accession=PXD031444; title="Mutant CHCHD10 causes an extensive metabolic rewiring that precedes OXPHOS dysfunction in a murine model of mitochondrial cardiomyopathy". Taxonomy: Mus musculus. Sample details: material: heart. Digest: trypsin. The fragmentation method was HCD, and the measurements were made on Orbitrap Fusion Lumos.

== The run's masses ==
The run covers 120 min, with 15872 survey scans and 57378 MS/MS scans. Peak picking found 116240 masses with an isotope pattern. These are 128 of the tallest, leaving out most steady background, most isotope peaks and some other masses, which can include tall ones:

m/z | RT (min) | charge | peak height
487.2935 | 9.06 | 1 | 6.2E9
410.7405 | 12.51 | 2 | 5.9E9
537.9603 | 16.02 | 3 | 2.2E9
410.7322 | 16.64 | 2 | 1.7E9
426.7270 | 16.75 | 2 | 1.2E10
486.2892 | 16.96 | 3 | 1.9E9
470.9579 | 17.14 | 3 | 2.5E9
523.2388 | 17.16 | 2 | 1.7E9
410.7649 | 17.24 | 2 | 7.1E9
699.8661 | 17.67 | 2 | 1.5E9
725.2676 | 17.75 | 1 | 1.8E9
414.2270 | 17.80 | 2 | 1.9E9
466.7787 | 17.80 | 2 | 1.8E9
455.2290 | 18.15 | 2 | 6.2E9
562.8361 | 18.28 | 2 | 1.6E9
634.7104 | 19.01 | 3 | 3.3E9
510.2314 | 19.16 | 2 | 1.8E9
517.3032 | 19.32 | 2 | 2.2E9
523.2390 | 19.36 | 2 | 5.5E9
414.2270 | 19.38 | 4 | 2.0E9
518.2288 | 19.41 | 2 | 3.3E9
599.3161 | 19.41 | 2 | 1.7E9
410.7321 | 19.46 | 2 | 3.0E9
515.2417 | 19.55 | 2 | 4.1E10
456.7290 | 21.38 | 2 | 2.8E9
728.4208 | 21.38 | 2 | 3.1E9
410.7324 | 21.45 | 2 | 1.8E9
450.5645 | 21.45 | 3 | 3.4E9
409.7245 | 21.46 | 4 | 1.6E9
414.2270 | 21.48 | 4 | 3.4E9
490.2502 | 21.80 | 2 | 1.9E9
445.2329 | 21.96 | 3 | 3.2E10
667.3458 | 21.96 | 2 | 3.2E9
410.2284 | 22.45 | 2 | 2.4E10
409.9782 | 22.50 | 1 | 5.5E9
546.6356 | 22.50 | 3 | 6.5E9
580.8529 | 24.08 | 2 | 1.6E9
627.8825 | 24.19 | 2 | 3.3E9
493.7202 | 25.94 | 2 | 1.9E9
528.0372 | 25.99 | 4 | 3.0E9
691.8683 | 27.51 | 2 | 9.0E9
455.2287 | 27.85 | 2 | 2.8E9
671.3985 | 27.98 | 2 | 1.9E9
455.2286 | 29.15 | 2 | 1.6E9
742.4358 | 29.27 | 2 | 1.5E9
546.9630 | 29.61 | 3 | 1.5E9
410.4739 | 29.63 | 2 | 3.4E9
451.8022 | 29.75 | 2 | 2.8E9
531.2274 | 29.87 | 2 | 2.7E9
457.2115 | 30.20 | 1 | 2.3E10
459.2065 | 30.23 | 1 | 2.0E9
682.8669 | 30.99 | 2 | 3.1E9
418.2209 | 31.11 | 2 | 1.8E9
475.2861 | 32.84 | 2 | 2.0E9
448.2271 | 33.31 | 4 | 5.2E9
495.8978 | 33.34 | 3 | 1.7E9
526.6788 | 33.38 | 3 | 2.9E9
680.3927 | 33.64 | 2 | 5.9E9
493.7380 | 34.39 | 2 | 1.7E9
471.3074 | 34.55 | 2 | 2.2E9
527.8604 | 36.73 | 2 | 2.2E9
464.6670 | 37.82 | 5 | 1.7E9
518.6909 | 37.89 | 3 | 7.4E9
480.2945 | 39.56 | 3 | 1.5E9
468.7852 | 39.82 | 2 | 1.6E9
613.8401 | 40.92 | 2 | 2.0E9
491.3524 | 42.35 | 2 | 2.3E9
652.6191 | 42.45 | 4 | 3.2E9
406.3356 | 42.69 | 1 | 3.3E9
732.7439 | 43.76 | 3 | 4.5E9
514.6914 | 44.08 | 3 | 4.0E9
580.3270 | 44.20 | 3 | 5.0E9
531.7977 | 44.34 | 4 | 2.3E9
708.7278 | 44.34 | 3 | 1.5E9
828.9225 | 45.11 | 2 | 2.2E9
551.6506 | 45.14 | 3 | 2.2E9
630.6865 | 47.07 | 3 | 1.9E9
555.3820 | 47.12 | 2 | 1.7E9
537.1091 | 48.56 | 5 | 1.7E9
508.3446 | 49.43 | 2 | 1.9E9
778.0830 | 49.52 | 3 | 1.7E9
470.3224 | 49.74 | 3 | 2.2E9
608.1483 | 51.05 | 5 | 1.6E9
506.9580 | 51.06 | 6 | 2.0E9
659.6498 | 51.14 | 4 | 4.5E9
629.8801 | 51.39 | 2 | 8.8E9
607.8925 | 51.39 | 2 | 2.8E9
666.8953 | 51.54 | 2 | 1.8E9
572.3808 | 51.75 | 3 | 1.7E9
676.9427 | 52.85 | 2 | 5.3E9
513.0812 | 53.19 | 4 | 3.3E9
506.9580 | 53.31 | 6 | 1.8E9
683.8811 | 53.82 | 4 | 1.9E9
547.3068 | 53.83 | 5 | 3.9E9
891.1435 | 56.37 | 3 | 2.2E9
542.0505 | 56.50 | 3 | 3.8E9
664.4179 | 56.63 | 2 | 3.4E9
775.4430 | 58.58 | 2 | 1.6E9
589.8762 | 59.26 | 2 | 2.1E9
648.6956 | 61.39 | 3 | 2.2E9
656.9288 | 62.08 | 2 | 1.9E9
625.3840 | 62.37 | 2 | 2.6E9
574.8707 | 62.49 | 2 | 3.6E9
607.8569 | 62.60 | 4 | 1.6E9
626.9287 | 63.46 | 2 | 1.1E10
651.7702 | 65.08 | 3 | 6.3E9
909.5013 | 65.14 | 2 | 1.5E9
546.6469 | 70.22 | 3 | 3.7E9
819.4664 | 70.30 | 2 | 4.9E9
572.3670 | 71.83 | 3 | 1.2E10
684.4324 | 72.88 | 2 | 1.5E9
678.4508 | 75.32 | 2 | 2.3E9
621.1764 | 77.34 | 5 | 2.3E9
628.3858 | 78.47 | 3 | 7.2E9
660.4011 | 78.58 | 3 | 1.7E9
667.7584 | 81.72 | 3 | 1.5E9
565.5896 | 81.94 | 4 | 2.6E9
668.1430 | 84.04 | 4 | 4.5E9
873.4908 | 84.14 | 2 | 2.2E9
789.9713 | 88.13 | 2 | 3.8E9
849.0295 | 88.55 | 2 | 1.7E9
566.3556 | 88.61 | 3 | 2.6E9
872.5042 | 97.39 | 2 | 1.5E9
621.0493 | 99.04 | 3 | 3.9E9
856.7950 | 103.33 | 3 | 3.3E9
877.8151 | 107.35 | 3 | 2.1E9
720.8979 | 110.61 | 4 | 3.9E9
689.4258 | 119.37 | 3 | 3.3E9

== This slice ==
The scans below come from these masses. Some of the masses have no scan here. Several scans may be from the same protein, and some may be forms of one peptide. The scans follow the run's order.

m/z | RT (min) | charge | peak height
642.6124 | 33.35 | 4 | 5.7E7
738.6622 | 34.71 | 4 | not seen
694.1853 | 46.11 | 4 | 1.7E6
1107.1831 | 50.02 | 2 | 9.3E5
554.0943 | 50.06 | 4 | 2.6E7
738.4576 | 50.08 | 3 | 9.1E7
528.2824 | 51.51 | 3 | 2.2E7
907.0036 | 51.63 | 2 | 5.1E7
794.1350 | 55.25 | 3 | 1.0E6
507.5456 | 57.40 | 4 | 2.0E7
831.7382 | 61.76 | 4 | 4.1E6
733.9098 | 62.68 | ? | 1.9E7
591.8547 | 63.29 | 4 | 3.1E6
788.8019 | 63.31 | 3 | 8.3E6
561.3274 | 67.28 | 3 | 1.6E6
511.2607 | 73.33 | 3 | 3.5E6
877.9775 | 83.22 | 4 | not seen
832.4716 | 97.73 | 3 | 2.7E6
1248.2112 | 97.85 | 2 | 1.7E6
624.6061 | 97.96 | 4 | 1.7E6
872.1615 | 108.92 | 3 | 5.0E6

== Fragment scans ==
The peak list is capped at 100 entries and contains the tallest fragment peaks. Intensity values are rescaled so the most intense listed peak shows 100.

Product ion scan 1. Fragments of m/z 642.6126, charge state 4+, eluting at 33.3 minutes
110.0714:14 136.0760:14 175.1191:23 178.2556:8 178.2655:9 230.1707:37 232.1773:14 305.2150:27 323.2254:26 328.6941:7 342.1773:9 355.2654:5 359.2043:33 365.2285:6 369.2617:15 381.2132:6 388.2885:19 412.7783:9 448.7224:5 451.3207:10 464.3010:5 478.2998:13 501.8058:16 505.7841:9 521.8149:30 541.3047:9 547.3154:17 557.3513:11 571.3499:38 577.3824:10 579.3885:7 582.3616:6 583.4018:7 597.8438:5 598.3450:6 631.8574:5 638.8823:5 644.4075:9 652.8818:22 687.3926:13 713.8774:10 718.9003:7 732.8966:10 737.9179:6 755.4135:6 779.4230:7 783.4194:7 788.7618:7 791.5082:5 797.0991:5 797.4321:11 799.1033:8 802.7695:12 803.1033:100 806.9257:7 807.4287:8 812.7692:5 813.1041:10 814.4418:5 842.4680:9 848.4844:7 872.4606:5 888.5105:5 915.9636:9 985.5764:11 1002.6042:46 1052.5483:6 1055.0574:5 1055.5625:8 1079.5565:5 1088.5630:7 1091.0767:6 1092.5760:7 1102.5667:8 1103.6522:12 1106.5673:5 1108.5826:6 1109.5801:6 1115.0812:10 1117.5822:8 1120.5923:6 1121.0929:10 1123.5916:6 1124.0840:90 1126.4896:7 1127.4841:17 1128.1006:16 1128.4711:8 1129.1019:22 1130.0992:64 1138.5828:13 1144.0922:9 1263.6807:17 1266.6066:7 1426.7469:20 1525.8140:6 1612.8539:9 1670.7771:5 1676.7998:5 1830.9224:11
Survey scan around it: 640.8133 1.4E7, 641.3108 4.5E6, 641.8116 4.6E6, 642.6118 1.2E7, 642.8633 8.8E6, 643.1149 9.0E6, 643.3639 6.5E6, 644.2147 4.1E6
Top candidate: (+304.21)-K(+304.21)SMSVYC(+57.02)TPNK(+304.21)PSR (confident, 99%)
Labelled peaks: {"immonium Y": 136.08, "y1": 175.12, "whole tag": 305.22, "y3-NH3": 342.18, "y3": 359.20, "b1(2+)": 369.26, "b2(2+)": 412.78, "b3(2+)": 478.30, "y6(2+)": 501.81, "b4(2+)": 521.81, "b5(2+)": 571.35, "int. PNK(+304.21)": 644.41, "b6(2+)": 652.88, "y9(2+)": 713.88, "b7(2+)": 732.90, "b8(2+)": 783.42, "y4": 791.51, "y11(2+)": 806.93, "y11(2+) M+1": 807.43, "y13(2+)": 915.96, "y6-NH3": 985.58, "y6": 1002.60, "y7": 1103.65, "y8": 1263.68, "y9": 1426.75, "y10": 1525.81, "y11": 1612.85, "y13": 1830.92}

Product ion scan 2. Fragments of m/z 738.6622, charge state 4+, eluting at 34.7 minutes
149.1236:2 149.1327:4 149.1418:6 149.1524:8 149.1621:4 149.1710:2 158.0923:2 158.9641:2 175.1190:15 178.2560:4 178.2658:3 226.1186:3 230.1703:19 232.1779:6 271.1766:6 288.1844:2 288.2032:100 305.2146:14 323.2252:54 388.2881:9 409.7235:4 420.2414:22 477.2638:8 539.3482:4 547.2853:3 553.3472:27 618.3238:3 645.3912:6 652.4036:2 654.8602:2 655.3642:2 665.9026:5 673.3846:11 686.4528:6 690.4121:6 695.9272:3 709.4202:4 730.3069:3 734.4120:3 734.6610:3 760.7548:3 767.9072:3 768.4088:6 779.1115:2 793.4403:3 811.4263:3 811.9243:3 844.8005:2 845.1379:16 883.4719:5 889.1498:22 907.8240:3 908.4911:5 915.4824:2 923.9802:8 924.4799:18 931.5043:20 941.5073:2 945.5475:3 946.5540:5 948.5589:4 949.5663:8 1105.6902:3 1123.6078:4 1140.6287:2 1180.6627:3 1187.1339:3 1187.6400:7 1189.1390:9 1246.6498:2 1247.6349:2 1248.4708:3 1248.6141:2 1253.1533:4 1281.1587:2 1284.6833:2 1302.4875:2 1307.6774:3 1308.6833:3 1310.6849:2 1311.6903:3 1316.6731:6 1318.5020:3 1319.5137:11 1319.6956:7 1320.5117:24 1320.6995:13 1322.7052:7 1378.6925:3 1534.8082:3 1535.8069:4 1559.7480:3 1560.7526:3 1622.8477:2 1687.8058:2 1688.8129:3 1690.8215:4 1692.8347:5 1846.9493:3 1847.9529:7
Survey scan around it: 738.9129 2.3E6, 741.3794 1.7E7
Top candidate: (+304.21)-DGPVK(+304.21)PQSPEEEK(+304.21)AGSDLR (confident, 99%)
Labelled peaks: {"y1-NH3": 158.09, "y1": 175.12, "y2-NH3": 271.18, "y2": 288.20, "whole tag": 305.21, "b1": 420.24, "b2": 477.26, "y5": 547.29, "b5(2+)": 553.35, "y6": 618.32, "a4": 645.39, "y9(2+)": 654.86, "y9(2+) M+1": 655.36, "b7(2+)": 665.90, "b4": 673.38, "int. GPVK(+304.21)": 686.45, "int. EK(+304.21)AG": 690.41, "b8(2+)": 709.42, "precursor-NH3(4+)": 734.41, "precursor-NH3(4+) M+1": 734.66, "y11(2+)": 767.91, "y16(3+)": 793.44, "y12(2+)": 811.43, "y12(2+) M+1": 811.92, "y18(3+)": 844.80, "y14(2+)": 923.98, "b5": 1105.69, "y16-H2O(2+)": 1180.66, "y11": 1534.81, "y11 M+1": 1535.81, "y14": 1846.95}

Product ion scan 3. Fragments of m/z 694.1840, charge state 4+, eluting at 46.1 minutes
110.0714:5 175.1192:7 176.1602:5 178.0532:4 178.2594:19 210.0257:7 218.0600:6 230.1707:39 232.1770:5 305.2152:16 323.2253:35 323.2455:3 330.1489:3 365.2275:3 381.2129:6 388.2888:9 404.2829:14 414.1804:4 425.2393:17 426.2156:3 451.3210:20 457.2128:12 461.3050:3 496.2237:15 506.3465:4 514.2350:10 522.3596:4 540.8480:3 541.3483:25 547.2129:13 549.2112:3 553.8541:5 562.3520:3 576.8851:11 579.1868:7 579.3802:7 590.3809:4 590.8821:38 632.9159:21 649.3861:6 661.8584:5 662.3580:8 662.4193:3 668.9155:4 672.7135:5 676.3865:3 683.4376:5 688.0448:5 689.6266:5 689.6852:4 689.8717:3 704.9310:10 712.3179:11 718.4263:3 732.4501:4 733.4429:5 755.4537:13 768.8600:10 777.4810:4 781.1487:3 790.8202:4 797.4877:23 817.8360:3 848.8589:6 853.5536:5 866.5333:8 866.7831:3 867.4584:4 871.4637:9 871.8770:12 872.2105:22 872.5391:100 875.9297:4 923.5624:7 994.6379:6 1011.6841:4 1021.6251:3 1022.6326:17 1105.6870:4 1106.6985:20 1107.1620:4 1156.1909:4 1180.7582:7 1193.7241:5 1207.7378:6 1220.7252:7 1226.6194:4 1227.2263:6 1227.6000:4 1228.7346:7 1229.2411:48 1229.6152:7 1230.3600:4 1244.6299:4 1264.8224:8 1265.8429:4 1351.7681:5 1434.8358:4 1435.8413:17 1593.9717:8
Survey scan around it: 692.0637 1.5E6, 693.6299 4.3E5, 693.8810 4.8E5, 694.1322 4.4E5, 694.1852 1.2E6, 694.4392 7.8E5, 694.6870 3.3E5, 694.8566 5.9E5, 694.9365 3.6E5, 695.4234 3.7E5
Top candidate: (+304.21)-VGSTK(+304.21)VPMTPGVK(+304.21)QK(+304.21) (confident, 99%)
Labelled peaks: {"whole tag": 305.22, "int. PMT": 330.15, "b1": 404.28, "y1": 451.32, "b2": 461.31, "y3(2+)": 506.35, "b5(2+)": 541.35, "y2-NH3": 562.35, "y2": 579.38, "b6(2+)": 590.88, "y6(2+)": 632.92, "b4": 649.39, "y7(2+)": 683.44, "precursor-H2O(4+)": 689.69, "b8(2+)": 704.93, "b13(3+)": 732.45, "b9(2+)": 755.45, "y14(3+)": 790.82, "y9(2+)": 797.49, "y3": 1011.68, "b6": 1180.76, "y6": 1264.82, "y9": 1593.97}

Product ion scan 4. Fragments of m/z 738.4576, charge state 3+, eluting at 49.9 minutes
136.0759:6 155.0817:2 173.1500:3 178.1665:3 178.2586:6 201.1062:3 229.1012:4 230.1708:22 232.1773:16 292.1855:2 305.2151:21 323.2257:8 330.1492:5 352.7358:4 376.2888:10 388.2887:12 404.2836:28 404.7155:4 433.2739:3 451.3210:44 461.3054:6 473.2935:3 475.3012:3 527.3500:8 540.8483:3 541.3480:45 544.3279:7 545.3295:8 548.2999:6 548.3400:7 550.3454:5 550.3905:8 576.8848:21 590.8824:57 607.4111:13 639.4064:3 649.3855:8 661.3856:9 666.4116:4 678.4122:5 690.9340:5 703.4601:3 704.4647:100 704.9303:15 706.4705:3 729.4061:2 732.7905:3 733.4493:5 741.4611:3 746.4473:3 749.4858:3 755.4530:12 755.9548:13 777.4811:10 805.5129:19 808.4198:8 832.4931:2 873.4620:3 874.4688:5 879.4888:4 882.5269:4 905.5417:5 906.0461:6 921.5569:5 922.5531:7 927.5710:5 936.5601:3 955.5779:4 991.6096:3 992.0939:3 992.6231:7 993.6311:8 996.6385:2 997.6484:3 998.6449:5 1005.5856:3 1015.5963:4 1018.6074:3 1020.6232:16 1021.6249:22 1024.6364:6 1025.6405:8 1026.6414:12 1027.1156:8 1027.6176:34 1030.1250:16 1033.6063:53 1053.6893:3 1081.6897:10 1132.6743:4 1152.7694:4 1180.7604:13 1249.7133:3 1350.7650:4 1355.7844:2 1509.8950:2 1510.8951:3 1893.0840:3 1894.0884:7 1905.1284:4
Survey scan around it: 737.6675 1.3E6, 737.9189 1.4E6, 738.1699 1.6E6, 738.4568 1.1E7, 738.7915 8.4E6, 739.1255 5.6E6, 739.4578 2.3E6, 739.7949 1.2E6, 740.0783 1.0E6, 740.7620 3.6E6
Against scan 3, this peptide measures about 560.36 Da lighter. Recurring here: scan 3's b2, b4, b5(2+), b6, b6(2+), b8(2+), b9(2+) and y1. Shifted by that mass, divided by the ion's charge: scan 3's y6 to 704.46 (y4 here), y6(2+) to 352.74 (y4(2+) here), y9 to 1033.61 (y7 here).
Top candidate: (+304.21)-VGSTK(+304.21)VPMTPGVK(+304.21) (confident, 99%)
Labelled peaks: {"int. PG": 155.08, "int. PM-CO": 201.11, "int. PM": 229.10, "whole tag": 305.22, "int. PMT": 330.15, "y4(2+)": 352.74, "a1": 376.29, "b1": 404.28, "y1": 451.32, "b2": 461.31, "b5(2+)": 541.35, "b3": 548.34, "y2": 550.39, "b6(2+)": 590.88, "y3": 607.41, "b7(2+)": 639.41, "b4": 649.39, "int. GSTK(+304.21)": 678.41, "y4": 704.46, "b8(2+)": 704.93, "b9-H2O(2+)": 746.45, "b9(2+)": 755.45, "b9(2+) M+1": 755.95, "y5": 805.51, "b11(2+)": 832.49, "y12(2+)": 905.54, "y12(2+) M+1": 906.05, "y6": 936.56, "y7-H2O": 1015.60, "y7": 1033.61, "a5": 1053.69, "b5": 1081.69, "y8": 1132.67, "a6": 1152.77, "b6": 1180.76, "b9": 1509.90, "b9 M+1": 1510.90}

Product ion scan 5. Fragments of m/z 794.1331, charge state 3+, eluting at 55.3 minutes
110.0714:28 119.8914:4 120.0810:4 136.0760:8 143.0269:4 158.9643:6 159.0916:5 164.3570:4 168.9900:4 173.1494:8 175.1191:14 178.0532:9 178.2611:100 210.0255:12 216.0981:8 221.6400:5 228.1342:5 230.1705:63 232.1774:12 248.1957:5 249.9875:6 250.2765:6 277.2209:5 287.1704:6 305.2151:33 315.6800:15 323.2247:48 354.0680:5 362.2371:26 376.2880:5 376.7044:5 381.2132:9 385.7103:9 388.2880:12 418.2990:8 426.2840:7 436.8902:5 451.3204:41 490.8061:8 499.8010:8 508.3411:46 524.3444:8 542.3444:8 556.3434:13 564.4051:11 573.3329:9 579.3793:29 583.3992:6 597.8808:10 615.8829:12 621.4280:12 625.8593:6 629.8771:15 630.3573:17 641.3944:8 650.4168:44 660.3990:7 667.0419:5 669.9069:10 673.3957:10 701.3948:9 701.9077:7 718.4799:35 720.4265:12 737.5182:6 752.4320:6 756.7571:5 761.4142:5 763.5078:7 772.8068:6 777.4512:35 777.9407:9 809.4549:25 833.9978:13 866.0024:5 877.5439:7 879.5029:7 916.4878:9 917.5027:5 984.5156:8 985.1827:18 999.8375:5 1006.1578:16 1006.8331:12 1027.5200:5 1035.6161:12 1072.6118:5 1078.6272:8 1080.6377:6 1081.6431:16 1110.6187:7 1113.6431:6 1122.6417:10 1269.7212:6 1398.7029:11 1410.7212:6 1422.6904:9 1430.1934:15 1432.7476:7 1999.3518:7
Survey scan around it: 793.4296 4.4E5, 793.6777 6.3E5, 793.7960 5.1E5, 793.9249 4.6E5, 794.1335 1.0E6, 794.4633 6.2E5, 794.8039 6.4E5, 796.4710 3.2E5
Top candidate: (+304.21)-K(+304.21)NM(+15.99)LFSGTNIAAGK(+304.21) (confident, 99%)
Labelled peaks: {"immonium F": 120.08, "whole tag": 305.22, "b2(2+)": 426.28, "y1": 451.32, "b3(2+)": 499.80, "y2": 508.34, "b4(2+)": 556.34, "y3": 579.38, "b5(2+)": 629.88, "y4": 650.42, "b6(2+)": 673.40, "b7(2+)": 701.91, "b1": 737.52, "b8(2+)": 752.43, "y5": 763.51, "precursor-CH4SO(3+)": 772.81, "b9(2+)": 809.45, "b10(2+)": 866.00, "y6": 877.54, "y8": 1035.62, "y9": 1122.64, "y10": 1269.72}

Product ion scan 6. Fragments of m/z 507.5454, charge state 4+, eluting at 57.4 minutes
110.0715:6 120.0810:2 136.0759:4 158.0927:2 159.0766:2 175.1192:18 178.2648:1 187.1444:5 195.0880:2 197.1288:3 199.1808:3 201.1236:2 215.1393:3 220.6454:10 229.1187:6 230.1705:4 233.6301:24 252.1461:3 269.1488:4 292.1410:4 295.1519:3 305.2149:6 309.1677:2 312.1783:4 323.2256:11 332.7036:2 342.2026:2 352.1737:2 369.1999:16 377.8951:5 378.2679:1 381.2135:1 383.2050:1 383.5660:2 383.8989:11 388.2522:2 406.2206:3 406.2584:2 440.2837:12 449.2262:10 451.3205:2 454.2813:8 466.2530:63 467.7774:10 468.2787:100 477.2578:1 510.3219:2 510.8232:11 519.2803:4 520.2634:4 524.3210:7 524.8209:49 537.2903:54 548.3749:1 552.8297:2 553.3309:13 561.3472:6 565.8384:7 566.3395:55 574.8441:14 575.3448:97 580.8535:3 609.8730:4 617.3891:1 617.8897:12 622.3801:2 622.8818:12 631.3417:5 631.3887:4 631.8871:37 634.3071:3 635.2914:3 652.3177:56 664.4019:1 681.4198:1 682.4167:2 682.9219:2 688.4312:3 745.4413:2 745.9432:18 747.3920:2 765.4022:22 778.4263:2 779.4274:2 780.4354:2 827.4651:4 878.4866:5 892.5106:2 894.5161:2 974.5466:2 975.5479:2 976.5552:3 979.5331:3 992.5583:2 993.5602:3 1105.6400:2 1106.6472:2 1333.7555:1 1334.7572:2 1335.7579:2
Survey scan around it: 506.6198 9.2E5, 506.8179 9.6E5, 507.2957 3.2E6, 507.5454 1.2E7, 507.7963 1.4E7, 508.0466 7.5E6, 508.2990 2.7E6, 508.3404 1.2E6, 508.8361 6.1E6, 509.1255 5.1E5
Top candidate: unidentified

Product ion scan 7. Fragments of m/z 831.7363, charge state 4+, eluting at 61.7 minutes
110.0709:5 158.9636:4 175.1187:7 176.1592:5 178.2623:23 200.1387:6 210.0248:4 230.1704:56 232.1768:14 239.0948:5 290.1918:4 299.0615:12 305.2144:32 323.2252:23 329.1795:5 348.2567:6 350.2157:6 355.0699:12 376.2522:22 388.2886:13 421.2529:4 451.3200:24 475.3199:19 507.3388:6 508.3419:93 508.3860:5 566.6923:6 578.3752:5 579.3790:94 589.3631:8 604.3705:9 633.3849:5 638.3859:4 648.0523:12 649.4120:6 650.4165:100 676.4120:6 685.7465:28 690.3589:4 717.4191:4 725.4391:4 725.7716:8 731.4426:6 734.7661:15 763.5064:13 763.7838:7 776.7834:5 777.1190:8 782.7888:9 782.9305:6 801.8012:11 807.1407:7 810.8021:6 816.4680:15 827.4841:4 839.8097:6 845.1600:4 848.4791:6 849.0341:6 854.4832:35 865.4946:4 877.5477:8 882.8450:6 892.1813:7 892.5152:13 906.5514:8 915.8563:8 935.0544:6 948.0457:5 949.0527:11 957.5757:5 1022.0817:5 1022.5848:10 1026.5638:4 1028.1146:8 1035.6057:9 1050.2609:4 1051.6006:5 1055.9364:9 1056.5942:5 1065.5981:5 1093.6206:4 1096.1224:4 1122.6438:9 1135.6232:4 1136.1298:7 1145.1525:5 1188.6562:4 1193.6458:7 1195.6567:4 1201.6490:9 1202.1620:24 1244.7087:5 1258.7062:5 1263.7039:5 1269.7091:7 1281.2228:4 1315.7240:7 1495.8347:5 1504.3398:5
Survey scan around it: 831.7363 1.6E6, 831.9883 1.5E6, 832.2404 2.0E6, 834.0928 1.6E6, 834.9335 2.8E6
Compared with scan 5, the neutral mass is about 943.54 Da heavier. Shared peaks include that scan's y2, y3, y4, y5, y6, y8, y9 and y10. Moved by the same mass, divided by the ion's charge: that scan's b4(2+) to 1028.11 (b10(2+) here), b9(2+) to 1281.22 (b15(2+) here).
Top candidate: (+304.21)-AVNQDK(+304.21)K(+304.21)NMLFSGTNIAAGK(+304.21) (confident, 99%)
Labelled peaks: {"y3(2+)": 290.19, "whole tag": 305.21, "int. TNI": 329.18, "a1": 348.26, "b1": 376.25, "y1": 451.32, "b2": 475.32, "y2": 508.34, "y3": 579.38, "b3": 589.36, "b8(3+)": 604.37, "y4-NH3": 633.38, "b9(3+)": 648.05, "y4": 650.42, "b10(3+)": 685.75, "b4": 717.42, "b11(3+)": 734.77, "y5": 763.51, "b12(3+)": 763.78, "b13(3+)": 782.79, "b14(3+)": 816.47, "precursor-NH3(4+)": 827.48, "b7(2+)": 849.03, "b15(3+)": 854.48, "y6": 877.55, "b16(3+)": 892.18, "b16(3+) M+1": 892.52, "b17(3+)": 915.86, "y14-NH3(2+)": 1022.08, "y14-NH3(2+) M+1": 1022.58, "b10(2+)": 1028.11, "y8": 1035.61, "y9": 1122.64, "y10": 1269.71, "b15(2+)": 1281.22, "y12-H2O": 1495.83}

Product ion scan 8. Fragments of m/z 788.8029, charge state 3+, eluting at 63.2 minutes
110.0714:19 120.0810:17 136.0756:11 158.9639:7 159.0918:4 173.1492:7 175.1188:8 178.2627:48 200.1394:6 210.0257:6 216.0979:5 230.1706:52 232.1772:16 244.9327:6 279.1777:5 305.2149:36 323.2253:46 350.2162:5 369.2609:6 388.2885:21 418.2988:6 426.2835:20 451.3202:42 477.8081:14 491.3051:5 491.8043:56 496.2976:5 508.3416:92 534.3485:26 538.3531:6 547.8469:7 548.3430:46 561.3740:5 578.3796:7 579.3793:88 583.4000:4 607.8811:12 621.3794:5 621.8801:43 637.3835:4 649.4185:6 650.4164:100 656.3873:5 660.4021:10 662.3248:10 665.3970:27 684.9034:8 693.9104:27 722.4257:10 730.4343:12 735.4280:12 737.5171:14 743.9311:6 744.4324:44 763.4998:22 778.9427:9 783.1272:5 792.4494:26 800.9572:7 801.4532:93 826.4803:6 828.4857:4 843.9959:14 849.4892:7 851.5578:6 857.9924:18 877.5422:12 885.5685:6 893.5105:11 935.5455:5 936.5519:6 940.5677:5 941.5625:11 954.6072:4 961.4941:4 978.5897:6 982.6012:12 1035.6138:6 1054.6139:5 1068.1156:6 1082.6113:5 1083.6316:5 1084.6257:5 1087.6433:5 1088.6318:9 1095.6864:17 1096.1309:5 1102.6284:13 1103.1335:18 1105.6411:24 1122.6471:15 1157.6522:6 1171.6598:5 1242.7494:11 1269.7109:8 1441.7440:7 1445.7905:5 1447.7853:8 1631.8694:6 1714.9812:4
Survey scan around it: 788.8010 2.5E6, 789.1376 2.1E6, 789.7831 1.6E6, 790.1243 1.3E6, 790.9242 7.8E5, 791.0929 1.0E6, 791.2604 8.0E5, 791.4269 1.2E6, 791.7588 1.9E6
Against scan 5, this peptide measures about 15.99 Da lighter. Shared peaks include that scan's y2, y3, y4, y5, y6, y8, y9 and y10. Shifted by that mass, divided by the ion's charge: scan 5's b3(2+) to 491.80, b4(2+) to 548.34, b5(2+) to 621.88, b6(2+) to 665.40, b7(2+) to 693.91.
Top candidate: (+304.21)-K(+304.21)NMLFSGTNIAAGK(+304.21) (confident, 99%)
Labelled peaks: {"immonium F": 120.08, "int. TN": 216.10, "whole tag": 305.21, "b1(2+)": 369.26, "b2(2+)": 426.28, "y1": 451.32, "b3(2+)": 491.80, "y2": 508.34, "b4(2+)": 548.34, "y3": 579.38, "b5(2+)": 621.88, "y4": 650.42, "b6-H2O(2+)": 656.39, "b6(2+)": 665.40, "b7-H2O(2+)": 684.90, "b7(2+)": 693.91, "b8-H2O(2+)": 735.43, "b1": 737.52, "b8(2+)": 744.43, "y5": 763.50, "precursor-NH3(3+)": 783.13, "b9-H2O(2+)": 792.45, "b9(2+)": 801.45, "b10-NH3(2+)": 849.49, "b2": 851.56, "b10(2+)": 857.99, "y6": 877.54, "b11(2+)": 893.51, "a3": 954.61, "y7": 978.59, "b3": 982.60, "y8": 1035.61, "b4": 1095.69, "y9": 1122.65, "b5": 1242.75, "y10": 1269.71, "b10": 1714.98}

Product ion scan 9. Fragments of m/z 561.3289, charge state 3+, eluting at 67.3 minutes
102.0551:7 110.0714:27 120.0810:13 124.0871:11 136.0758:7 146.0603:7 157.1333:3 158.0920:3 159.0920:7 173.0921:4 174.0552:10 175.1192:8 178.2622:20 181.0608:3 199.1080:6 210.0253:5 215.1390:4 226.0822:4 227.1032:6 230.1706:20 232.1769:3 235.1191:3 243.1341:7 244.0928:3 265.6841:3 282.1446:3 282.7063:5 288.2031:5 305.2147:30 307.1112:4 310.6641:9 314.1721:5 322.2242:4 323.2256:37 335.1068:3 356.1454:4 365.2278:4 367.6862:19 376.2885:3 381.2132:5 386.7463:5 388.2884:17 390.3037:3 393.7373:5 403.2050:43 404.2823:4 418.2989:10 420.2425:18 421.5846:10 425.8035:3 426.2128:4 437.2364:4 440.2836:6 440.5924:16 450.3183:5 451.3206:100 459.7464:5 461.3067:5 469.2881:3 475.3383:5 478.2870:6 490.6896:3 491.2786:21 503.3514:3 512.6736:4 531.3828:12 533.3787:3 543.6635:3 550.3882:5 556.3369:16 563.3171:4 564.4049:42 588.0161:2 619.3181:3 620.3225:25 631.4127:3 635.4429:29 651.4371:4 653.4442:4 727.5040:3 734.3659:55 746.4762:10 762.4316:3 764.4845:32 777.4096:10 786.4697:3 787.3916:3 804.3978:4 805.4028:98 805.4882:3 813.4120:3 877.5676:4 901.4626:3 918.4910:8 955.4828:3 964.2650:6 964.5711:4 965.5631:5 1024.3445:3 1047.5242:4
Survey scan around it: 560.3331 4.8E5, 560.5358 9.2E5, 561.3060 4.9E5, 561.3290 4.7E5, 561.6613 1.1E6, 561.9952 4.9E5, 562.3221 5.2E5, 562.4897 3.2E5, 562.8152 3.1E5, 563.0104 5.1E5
Top candidate: (+304.21)-N(+0.98)AENAIEALK(+304.21) (confident, 99%)
Labelled peaks: {"immonium E": 102.06, "int. IE-CO": 215.14, "int. EN-H2O": 226.08, "int. IE": 243.13, "int. EN": 244.09, "y2(2+)": 282.71, "whole tag": 305.21, "int. AIE": 314.17, "b1": 420.24, "y9(3+)": 421.58, "y1": 451.32, "b2": 491.28, "y2": 564.40, "b3": 620.32, "y3": 635.44, "b4": 734.37, "y4-H2O": 746.48, "y4": 764.48, "a5": 777.41, "b5-H2O": 787.39, "b5": 805.40, "y5": 877.57, "b6-NH3": 901.46, "b6": 918.49, "b7": 1047.52}

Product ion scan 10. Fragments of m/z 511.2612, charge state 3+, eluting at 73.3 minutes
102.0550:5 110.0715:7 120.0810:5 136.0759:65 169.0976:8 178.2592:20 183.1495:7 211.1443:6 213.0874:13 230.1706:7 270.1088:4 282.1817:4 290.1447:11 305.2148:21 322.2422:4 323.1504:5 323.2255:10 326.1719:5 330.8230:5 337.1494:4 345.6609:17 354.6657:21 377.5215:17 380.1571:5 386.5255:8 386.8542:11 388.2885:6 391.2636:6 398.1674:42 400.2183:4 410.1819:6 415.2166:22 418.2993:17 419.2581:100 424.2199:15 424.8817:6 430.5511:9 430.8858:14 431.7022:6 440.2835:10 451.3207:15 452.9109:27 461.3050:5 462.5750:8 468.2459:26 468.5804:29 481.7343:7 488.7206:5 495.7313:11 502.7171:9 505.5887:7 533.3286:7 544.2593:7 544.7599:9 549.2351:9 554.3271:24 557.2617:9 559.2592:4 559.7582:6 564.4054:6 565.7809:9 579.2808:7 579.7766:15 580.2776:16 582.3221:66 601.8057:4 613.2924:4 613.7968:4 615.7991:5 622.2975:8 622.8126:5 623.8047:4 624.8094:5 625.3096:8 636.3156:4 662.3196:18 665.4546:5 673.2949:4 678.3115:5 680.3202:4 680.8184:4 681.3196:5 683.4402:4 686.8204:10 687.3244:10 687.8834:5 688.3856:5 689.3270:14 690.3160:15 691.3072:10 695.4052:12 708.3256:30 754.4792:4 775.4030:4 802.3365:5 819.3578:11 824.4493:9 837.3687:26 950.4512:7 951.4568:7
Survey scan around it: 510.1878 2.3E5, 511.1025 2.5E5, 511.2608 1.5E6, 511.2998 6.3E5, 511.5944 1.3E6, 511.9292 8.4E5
Top candidate: no reliable match

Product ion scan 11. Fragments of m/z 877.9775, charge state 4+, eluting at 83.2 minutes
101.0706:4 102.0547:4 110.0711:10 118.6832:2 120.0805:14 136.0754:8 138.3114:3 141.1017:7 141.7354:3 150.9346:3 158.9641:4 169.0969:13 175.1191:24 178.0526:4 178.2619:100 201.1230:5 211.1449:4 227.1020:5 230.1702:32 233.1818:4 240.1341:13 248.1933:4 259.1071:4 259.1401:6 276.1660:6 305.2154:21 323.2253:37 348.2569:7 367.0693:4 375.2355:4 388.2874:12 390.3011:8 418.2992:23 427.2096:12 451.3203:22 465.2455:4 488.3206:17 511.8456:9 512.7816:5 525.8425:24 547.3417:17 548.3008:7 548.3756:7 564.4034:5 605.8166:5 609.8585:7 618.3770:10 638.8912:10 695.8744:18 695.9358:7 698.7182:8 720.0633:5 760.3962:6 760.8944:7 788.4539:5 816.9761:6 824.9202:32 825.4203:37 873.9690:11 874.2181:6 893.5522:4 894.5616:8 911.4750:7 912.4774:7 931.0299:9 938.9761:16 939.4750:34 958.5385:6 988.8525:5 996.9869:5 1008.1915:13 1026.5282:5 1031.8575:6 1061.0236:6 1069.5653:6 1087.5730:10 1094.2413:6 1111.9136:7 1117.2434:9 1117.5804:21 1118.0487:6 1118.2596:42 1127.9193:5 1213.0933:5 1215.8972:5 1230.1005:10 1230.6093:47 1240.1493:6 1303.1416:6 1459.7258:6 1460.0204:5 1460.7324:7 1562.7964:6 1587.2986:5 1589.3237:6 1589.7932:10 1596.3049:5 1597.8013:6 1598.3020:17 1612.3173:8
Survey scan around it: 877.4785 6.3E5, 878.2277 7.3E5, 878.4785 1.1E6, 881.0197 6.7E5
Top candidate: (+304.21)-LEAK(+304.21)PELQDLDEEFRENNIEIVTR (confident, 99%)
Labelled peaks: {"immonium Q": 101.07, "immonium E": 102.05, "immonium F": 120.08, "y1": 175.12, "y2-NH3": 259.14, "y2": 276.17, "whole tag": 305.22, "y3": 375.24, "a1": 390.30, "b1": 418.30, "y4": 488.32, "b4(2+)": 525.84, "b2": 547.34, "b3": 618.38, "b6(2+)": 638.89, "y11(2+)": 695.87, "y12(2+)": 760.40, "y12(2+) M+1": 760.89, "b9(2+)": 816.98, "y13(2+)": 824.92, "y13(2+) M+1": 825.42, "b11(2+)": 931.03, "y15(2+)": 938.98, "y15(2+) M+1": 939.48, "y8": 958.54, "y9-H2O": 1069.57, "y9": 1087.57, "y20(2+)": 1230.10}

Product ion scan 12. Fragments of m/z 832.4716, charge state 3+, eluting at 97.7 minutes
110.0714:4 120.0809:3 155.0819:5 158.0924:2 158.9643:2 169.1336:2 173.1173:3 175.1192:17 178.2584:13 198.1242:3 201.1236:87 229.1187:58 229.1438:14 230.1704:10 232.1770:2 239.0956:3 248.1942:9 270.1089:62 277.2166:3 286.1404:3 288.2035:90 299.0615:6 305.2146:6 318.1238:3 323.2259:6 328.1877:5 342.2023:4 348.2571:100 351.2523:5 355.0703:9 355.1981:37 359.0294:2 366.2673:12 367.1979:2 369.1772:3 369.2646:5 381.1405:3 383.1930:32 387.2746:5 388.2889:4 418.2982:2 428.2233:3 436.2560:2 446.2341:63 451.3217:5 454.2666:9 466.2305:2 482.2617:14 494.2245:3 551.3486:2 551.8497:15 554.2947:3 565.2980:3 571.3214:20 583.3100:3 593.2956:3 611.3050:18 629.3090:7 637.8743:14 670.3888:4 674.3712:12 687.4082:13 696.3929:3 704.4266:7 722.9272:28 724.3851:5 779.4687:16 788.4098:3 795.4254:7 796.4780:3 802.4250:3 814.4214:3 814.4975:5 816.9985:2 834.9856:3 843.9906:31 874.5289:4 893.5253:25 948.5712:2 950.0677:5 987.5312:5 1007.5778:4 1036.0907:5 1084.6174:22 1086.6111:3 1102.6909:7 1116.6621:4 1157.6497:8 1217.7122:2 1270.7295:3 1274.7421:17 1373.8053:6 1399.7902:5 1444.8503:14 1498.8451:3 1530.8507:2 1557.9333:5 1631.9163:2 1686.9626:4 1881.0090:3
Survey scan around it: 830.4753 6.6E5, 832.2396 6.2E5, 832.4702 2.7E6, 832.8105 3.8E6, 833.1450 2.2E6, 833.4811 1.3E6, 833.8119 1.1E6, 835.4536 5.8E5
Top candidate: DIVPGDIVEIAVGDK(+304.21)VPADIR (confident, 99%)
Labelled peaks: {"int. PG": 155.08, "y1-NH3": 158.09, "y1": 175.12, "a2": 201.12, "b2": 229.12, "int. PGD": 270.11, "int. GDI": 286.14, "y2": 288.20, "whole tag": 305.21, "b3": 328.19, "int. IVE": 342.20, "int. VPGD": 369.18, "int. PGDI": 383.19, "a5": 454.27, "b5": 482.26, "y7(2+)": 551.85, "y5-NH3": 554.29, "y5": 571.32, "int. PGDIVE": 611.31, "y9(2+)": 637.87, "y6": 670.39, "y10(2+)": 687.41, "int. VGDK(+304.21)": 704.43, "y11(2+)": 722.93, "y12(2+)": 779.47, "y13-H2O(2+)": 834.99, "y13(2+)": 843.99, "y14(2+)": 893.53, "y15(2+)": 950.07, "y16(2+)": 1007.58, "y17(2+)": 1036.09, "y18(2+)": 1084.62, "y7": 1102.69, "y8": 1217.71, "y9": 1274.74, "y10": 1373.81, "y11": 1444.85, "y12": 1557.93, "y13": 1686.96}

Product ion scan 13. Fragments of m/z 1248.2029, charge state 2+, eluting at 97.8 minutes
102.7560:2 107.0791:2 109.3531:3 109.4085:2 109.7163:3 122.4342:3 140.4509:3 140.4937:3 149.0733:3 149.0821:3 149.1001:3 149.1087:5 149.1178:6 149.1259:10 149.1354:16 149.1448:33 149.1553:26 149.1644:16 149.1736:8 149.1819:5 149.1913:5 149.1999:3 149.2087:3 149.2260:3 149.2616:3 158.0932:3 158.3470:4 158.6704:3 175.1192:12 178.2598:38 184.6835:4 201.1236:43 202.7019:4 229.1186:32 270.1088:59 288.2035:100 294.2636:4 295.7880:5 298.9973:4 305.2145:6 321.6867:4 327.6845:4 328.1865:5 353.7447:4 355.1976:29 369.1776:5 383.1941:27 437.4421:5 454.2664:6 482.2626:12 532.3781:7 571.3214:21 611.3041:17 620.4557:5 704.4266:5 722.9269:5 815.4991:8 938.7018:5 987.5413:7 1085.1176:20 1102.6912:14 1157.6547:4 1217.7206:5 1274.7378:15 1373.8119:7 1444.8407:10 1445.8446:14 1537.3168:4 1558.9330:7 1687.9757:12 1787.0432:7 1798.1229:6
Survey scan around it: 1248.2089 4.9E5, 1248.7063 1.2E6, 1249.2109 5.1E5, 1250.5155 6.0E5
Same neutral mass as scan 12, at another charge and at about the same time. Shared peaks include scan 12's y2, y5, y7, y8, y9, y10, y11 and y11(2+).
Top candidate: DIVPGDIVEIAVGDK(+304.21)VPADIR (confident, 98%)
Labelled peaks: {"y1-NH3": 158.09, "y1": 175.12, "a2": 201.12, "b2": 229.12, "int. PGD": 270.11, "y2": 288.20, "whole tag": 305.21, "b3": 328.19, "int. VPGD": 369.18, "int. PGDI": 383.19, "a5": 454.27, "b5": 482.26, "y5": 571.32, "int. PGDIVE": 611.30, "int. VGDK(+304.21)": 704.43, "y11(2+)": 722.93, "y7": 1102.69, "y8": 1217.72, "y9": 1274.74, "y10": 1373.81, "y11": 1444.84, "y11 M+1": 1445.84}

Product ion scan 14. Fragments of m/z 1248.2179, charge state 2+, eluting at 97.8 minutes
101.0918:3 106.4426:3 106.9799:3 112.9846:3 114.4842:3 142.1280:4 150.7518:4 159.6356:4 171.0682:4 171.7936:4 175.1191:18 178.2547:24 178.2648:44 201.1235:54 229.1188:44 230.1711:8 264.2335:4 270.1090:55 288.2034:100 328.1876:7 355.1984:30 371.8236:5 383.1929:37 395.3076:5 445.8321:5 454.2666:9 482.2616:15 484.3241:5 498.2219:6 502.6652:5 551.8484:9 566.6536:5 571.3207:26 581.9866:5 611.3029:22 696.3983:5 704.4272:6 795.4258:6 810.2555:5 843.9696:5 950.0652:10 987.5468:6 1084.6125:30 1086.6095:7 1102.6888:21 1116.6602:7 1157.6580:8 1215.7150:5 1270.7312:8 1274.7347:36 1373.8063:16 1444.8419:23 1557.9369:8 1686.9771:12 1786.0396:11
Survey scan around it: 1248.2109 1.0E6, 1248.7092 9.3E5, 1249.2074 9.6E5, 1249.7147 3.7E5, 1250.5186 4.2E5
Same neutral mass as scan 12, at another charge and at about the same time. Shared peaks include that scan's y7, y9, y10, y11, y12, y13, y15(2+) and y18(2+).
Top candidate: DIVPGDIVEIAVGDK(+304.21)VPADIR (fairly confident, 90%)
Labelled peaks: {"y1": 175.12, "a2": 201.12, "b2": 229.12, "int. PGD": 270.11, "y2": 288.20, "b3": 328.19, "int. PGDI": 383.19, "a5": 454.27, "b5": 482.26, "y5": 571.32, "int. PGDIVE": 611.30, "int. VGDK(+304.21)": 704.43, "y15(2+)": 950.07, "y18(2+)": 1084.61, "y7": 1102.69, "y9": 1274.73, "y10": 1373.81, "y11": 1444.84, "y12": 1557.94, "y13": 1686.98, "y14": 1786.04}

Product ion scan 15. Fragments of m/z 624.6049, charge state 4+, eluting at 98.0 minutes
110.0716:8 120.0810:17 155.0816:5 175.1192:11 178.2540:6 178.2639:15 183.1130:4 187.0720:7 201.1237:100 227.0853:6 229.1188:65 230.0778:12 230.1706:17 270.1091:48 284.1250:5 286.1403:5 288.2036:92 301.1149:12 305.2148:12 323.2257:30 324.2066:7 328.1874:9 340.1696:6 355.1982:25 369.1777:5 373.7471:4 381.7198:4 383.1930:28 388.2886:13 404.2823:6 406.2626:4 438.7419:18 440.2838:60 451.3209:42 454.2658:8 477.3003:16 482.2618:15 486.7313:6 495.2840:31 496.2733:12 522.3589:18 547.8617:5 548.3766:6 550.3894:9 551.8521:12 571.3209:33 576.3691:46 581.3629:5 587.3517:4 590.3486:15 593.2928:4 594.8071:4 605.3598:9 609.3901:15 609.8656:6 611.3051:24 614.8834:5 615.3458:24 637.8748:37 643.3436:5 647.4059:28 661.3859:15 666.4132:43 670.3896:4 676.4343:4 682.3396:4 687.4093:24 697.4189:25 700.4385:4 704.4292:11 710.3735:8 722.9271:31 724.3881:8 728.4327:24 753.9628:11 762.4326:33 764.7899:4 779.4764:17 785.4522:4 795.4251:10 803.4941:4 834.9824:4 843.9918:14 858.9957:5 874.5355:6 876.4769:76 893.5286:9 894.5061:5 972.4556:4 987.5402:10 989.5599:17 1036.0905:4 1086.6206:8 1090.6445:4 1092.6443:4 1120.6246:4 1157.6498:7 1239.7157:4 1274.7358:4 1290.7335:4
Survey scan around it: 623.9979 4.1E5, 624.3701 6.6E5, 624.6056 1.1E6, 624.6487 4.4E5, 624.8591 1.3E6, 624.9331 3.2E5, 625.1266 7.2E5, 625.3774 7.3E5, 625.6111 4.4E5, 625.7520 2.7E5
Same neutral mass as scan 13, at another charge and at about the same time. Shared peaks include that scan's b2, b3, b5, y1, y2, y5, y9 and y11(2+).
Top candidate: DIVPGDIVEIAVGDK(+304.21)VPADIR (confident, 99%)
Labelled peaks: {"y1": 175.12, "a2": 201.12, "b2": 229.12, "int. PGD": 270.11, "int. PAD": 284.13, "int. GDI": 286.14, "y2": 288.20, "whole tag": 305.21, "b3": 328.19, "int. VPGD": 369.18, "int. PGDI": 383.19, "a5": 454.27, "b5": 482.26, "y7(2+)": 551.85, "y5": 571.32, "int. GDK(+304.21)": 605.36, "int. PGDIVE": 611.31, "y9(2+)": 637.87, "int. DK(+304.21)V": 647.41, "y6": 670.39, "y10(2+)": 687.41, "int. VGDK(+304.21)": 704.43, "b7": 710.37, "y11(2+)": 722.93, "y12(2+)": 779.48, "y13-H2O(2+)": 834.98, "y13(2+)": 843.99, "y14(2+)": 893.53, "y17(2+)": 1036.09, "y9": 1274.74}

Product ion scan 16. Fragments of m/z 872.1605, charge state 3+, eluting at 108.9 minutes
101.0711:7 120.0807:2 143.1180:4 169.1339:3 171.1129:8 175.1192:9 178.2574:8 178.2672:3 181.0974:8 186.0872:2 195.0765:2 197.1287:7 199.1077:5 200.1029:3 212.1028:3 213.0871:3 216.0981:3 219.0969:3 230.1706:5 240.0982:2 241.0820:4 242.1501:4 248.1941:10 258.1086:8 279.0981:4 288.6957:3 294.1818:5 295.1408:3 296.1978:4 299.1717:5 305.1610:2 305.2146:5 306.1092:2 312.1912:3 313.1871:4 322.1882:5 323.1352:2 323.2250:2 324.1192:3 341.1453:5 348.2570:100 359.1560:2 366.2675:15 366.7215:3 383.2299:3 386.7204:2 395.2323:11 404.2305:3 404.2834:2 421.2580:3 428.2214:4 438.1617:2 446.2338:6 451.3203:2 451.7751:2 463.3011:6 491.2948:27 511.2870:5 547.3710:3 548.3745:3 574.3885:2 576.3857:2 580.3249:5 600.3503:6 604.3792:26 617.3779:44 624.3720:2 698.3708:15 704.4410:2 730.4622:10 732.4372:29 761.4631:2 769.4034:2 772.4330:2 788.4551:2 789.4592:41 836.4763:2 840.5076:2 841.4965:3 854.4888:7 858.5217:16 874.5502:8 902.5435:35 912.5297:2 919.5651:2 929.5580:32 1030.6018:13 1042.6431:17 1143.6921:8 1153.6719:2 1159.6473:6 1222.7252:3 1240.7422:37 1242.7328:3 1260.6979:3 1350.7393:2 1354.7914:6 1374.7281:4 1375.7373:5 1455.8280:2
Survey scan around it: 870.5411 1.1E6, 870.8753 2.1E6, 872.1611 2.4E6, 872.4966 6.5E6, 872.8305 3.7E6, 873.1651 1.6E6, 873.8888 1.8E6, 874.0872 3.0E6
Top candidate: (+304.21)-WIQGLQETNPTLAQIPVVFR (confident, 99%)
Labelled peaks: {"immonium Q": 101.07, "immonium F": 120.08, "int. GL-CO": 143.12, "int. PV-CO": 169.13, "int. GL": 171.11, "y1": 175.12, "int. PT-H2O": 181.10, "int. QG": 186.09, "int. PV": 197.13, "int. PT": 199.11, "int. AQ": 200.10, "int. NP": 212.10, "int. TN": 216.10, "int. QE-H2O": 240.10, "int. IQ": 242.15, "int. QE": 258.11, "int. PTL-H2O": 294.18, "int. PVV": 296.20, "int. IQG": 299.17, "y2-NH3": 305.16, "whole tag": 305.21, "int. PTL": 312.19, "int. LAQ": 313.19, "y2": 322.19, "int. QET-H2O": 341.15, "int. QET": 359.16, "int. PTLA": 383.23, "y3-NH3": 404.23, "y3": 421.26, "a1": 463.30, "b1": 491.29, "int. PTLAQ": 511.29, "a2": 576.39, "y5-NH3": 600.35, "b2": 604.38, "y5": 617.38, "int. PTLAQI": 624.37, "a3": 704.44, "y6": 730.46, "b3": 732.44, "a4": 761.46, "b4-NH3": 772.43, "b4": 789.46, "y7-NH3": 841.50, "y7": 858.52, "a5": 874.55, "b5": 902.54, "y8-NH3": 912.53, "y8": 929.56, "b6": 1030.60, "y9": 1042.64, "y10": 1143.69, "b7": 1159.65, "y11-H2O": 1222.73, "y11": 1240.74, "b8": 1260.70, "y12": 1354.79, "b9": 1374.73, "b9 M+1": 1375.74, "y13": 1455.83}

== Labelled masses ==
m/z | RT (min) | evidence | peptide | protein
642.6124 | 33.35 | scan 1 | (+304.21)-K(+304.21)SMSVYC(+57.02)TPNK(+304.21)PSR | Atp2a2
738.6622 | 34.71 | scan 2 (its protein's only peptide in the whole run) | (+304.21)-DGPVK(+304.21)PQSPEEEK(+304.21)AGSDLR | Slc39a7 (rests on one peptide)
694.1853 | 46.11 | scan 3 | (+304.21)-VGSTK(+304.21)VPMTPGVK(+304.21)QK(+304.21) | Atp2a2
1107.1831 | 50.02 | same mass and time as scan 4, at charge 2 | (+304.21)-VGSTK(+304.21)VPMTPGVK(+304.21) | Atp2a2
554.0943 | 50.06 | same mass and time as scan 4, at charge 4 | (+304.21)-VGSTK(+304.21)VPMTPGVK(+304.21) | Atp2a2
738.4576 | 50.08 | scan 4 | (+304.21)-VGSTK(+304.21)VPMTPGVK(+304.21) | Atp2a2
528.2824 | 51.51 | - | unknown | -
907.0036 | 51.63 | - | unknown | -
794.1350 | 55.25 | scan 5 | (+304.21)-K(+304.21)NM(+15.99)LFSGTNIAAGK(+304.21) | Atp2a2 (or a close relative)
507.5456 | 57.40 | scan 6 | unknown | -
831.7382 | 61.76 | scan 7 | (+304.21)-AVNQDK(+304.21)K(+304.21)NMLFSGTNIAAGK(+304.21) | Atp2a2 (or a close relative)
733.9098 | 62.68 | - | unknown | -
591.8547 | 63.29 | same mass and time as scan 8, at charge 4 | (+304.21)-K(+304.21)NMLFSGTNIAAGK(+304.21) | Atp2a2 (or a close relative)
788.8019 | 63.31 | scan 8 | (+304.21)-K(+304.21)NMLFSGTNIAAGK(+304.21) | Atp2a2 (or a close relative)
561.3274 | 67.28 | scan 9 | (+304.21)-N(+0.98)AENAIEALK(+304.21) | Atp2a2 (or a close relative)
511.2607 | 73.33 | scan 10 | unknown | -
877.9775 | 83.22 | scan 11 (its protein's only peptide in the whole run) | (+304.21)-LEAK(+304.21)PELQDLDEEFRENNIEIVTR | Washc5 (rests on one peptide)
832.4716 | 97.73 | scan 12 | DIVPGDIVEIAVGDK(+304.21)VPADIR | Atp2a2
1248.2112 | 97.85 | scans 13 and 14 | DIVPGDIVEIAVGDK(+304.21)VPADIR | Atp2a2
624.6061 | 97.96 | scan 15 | DIVPGDIVEIAVGDK(+304.21)VPADIR | Atp2a2
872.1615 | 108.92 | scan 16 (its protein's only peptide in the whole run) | (+304.21)-WIQGLQETNPTLAQIPVVFR | Ecsit (rests on one peptide)

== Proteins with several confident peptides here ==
- Scans 1, 3, 4, 5, 7, 8, 9, 12, 13, 14 and 15: 7 peptides of Sarcoplasmic/endoplasmic reticulum calcium ATPase 2 (Atp2a2, O55143). These scans cover residues 111-120, 144-164, 199-218, 492-505 and 529-543 of its 1044 residues. 3 of the peptides could also come from a close relative.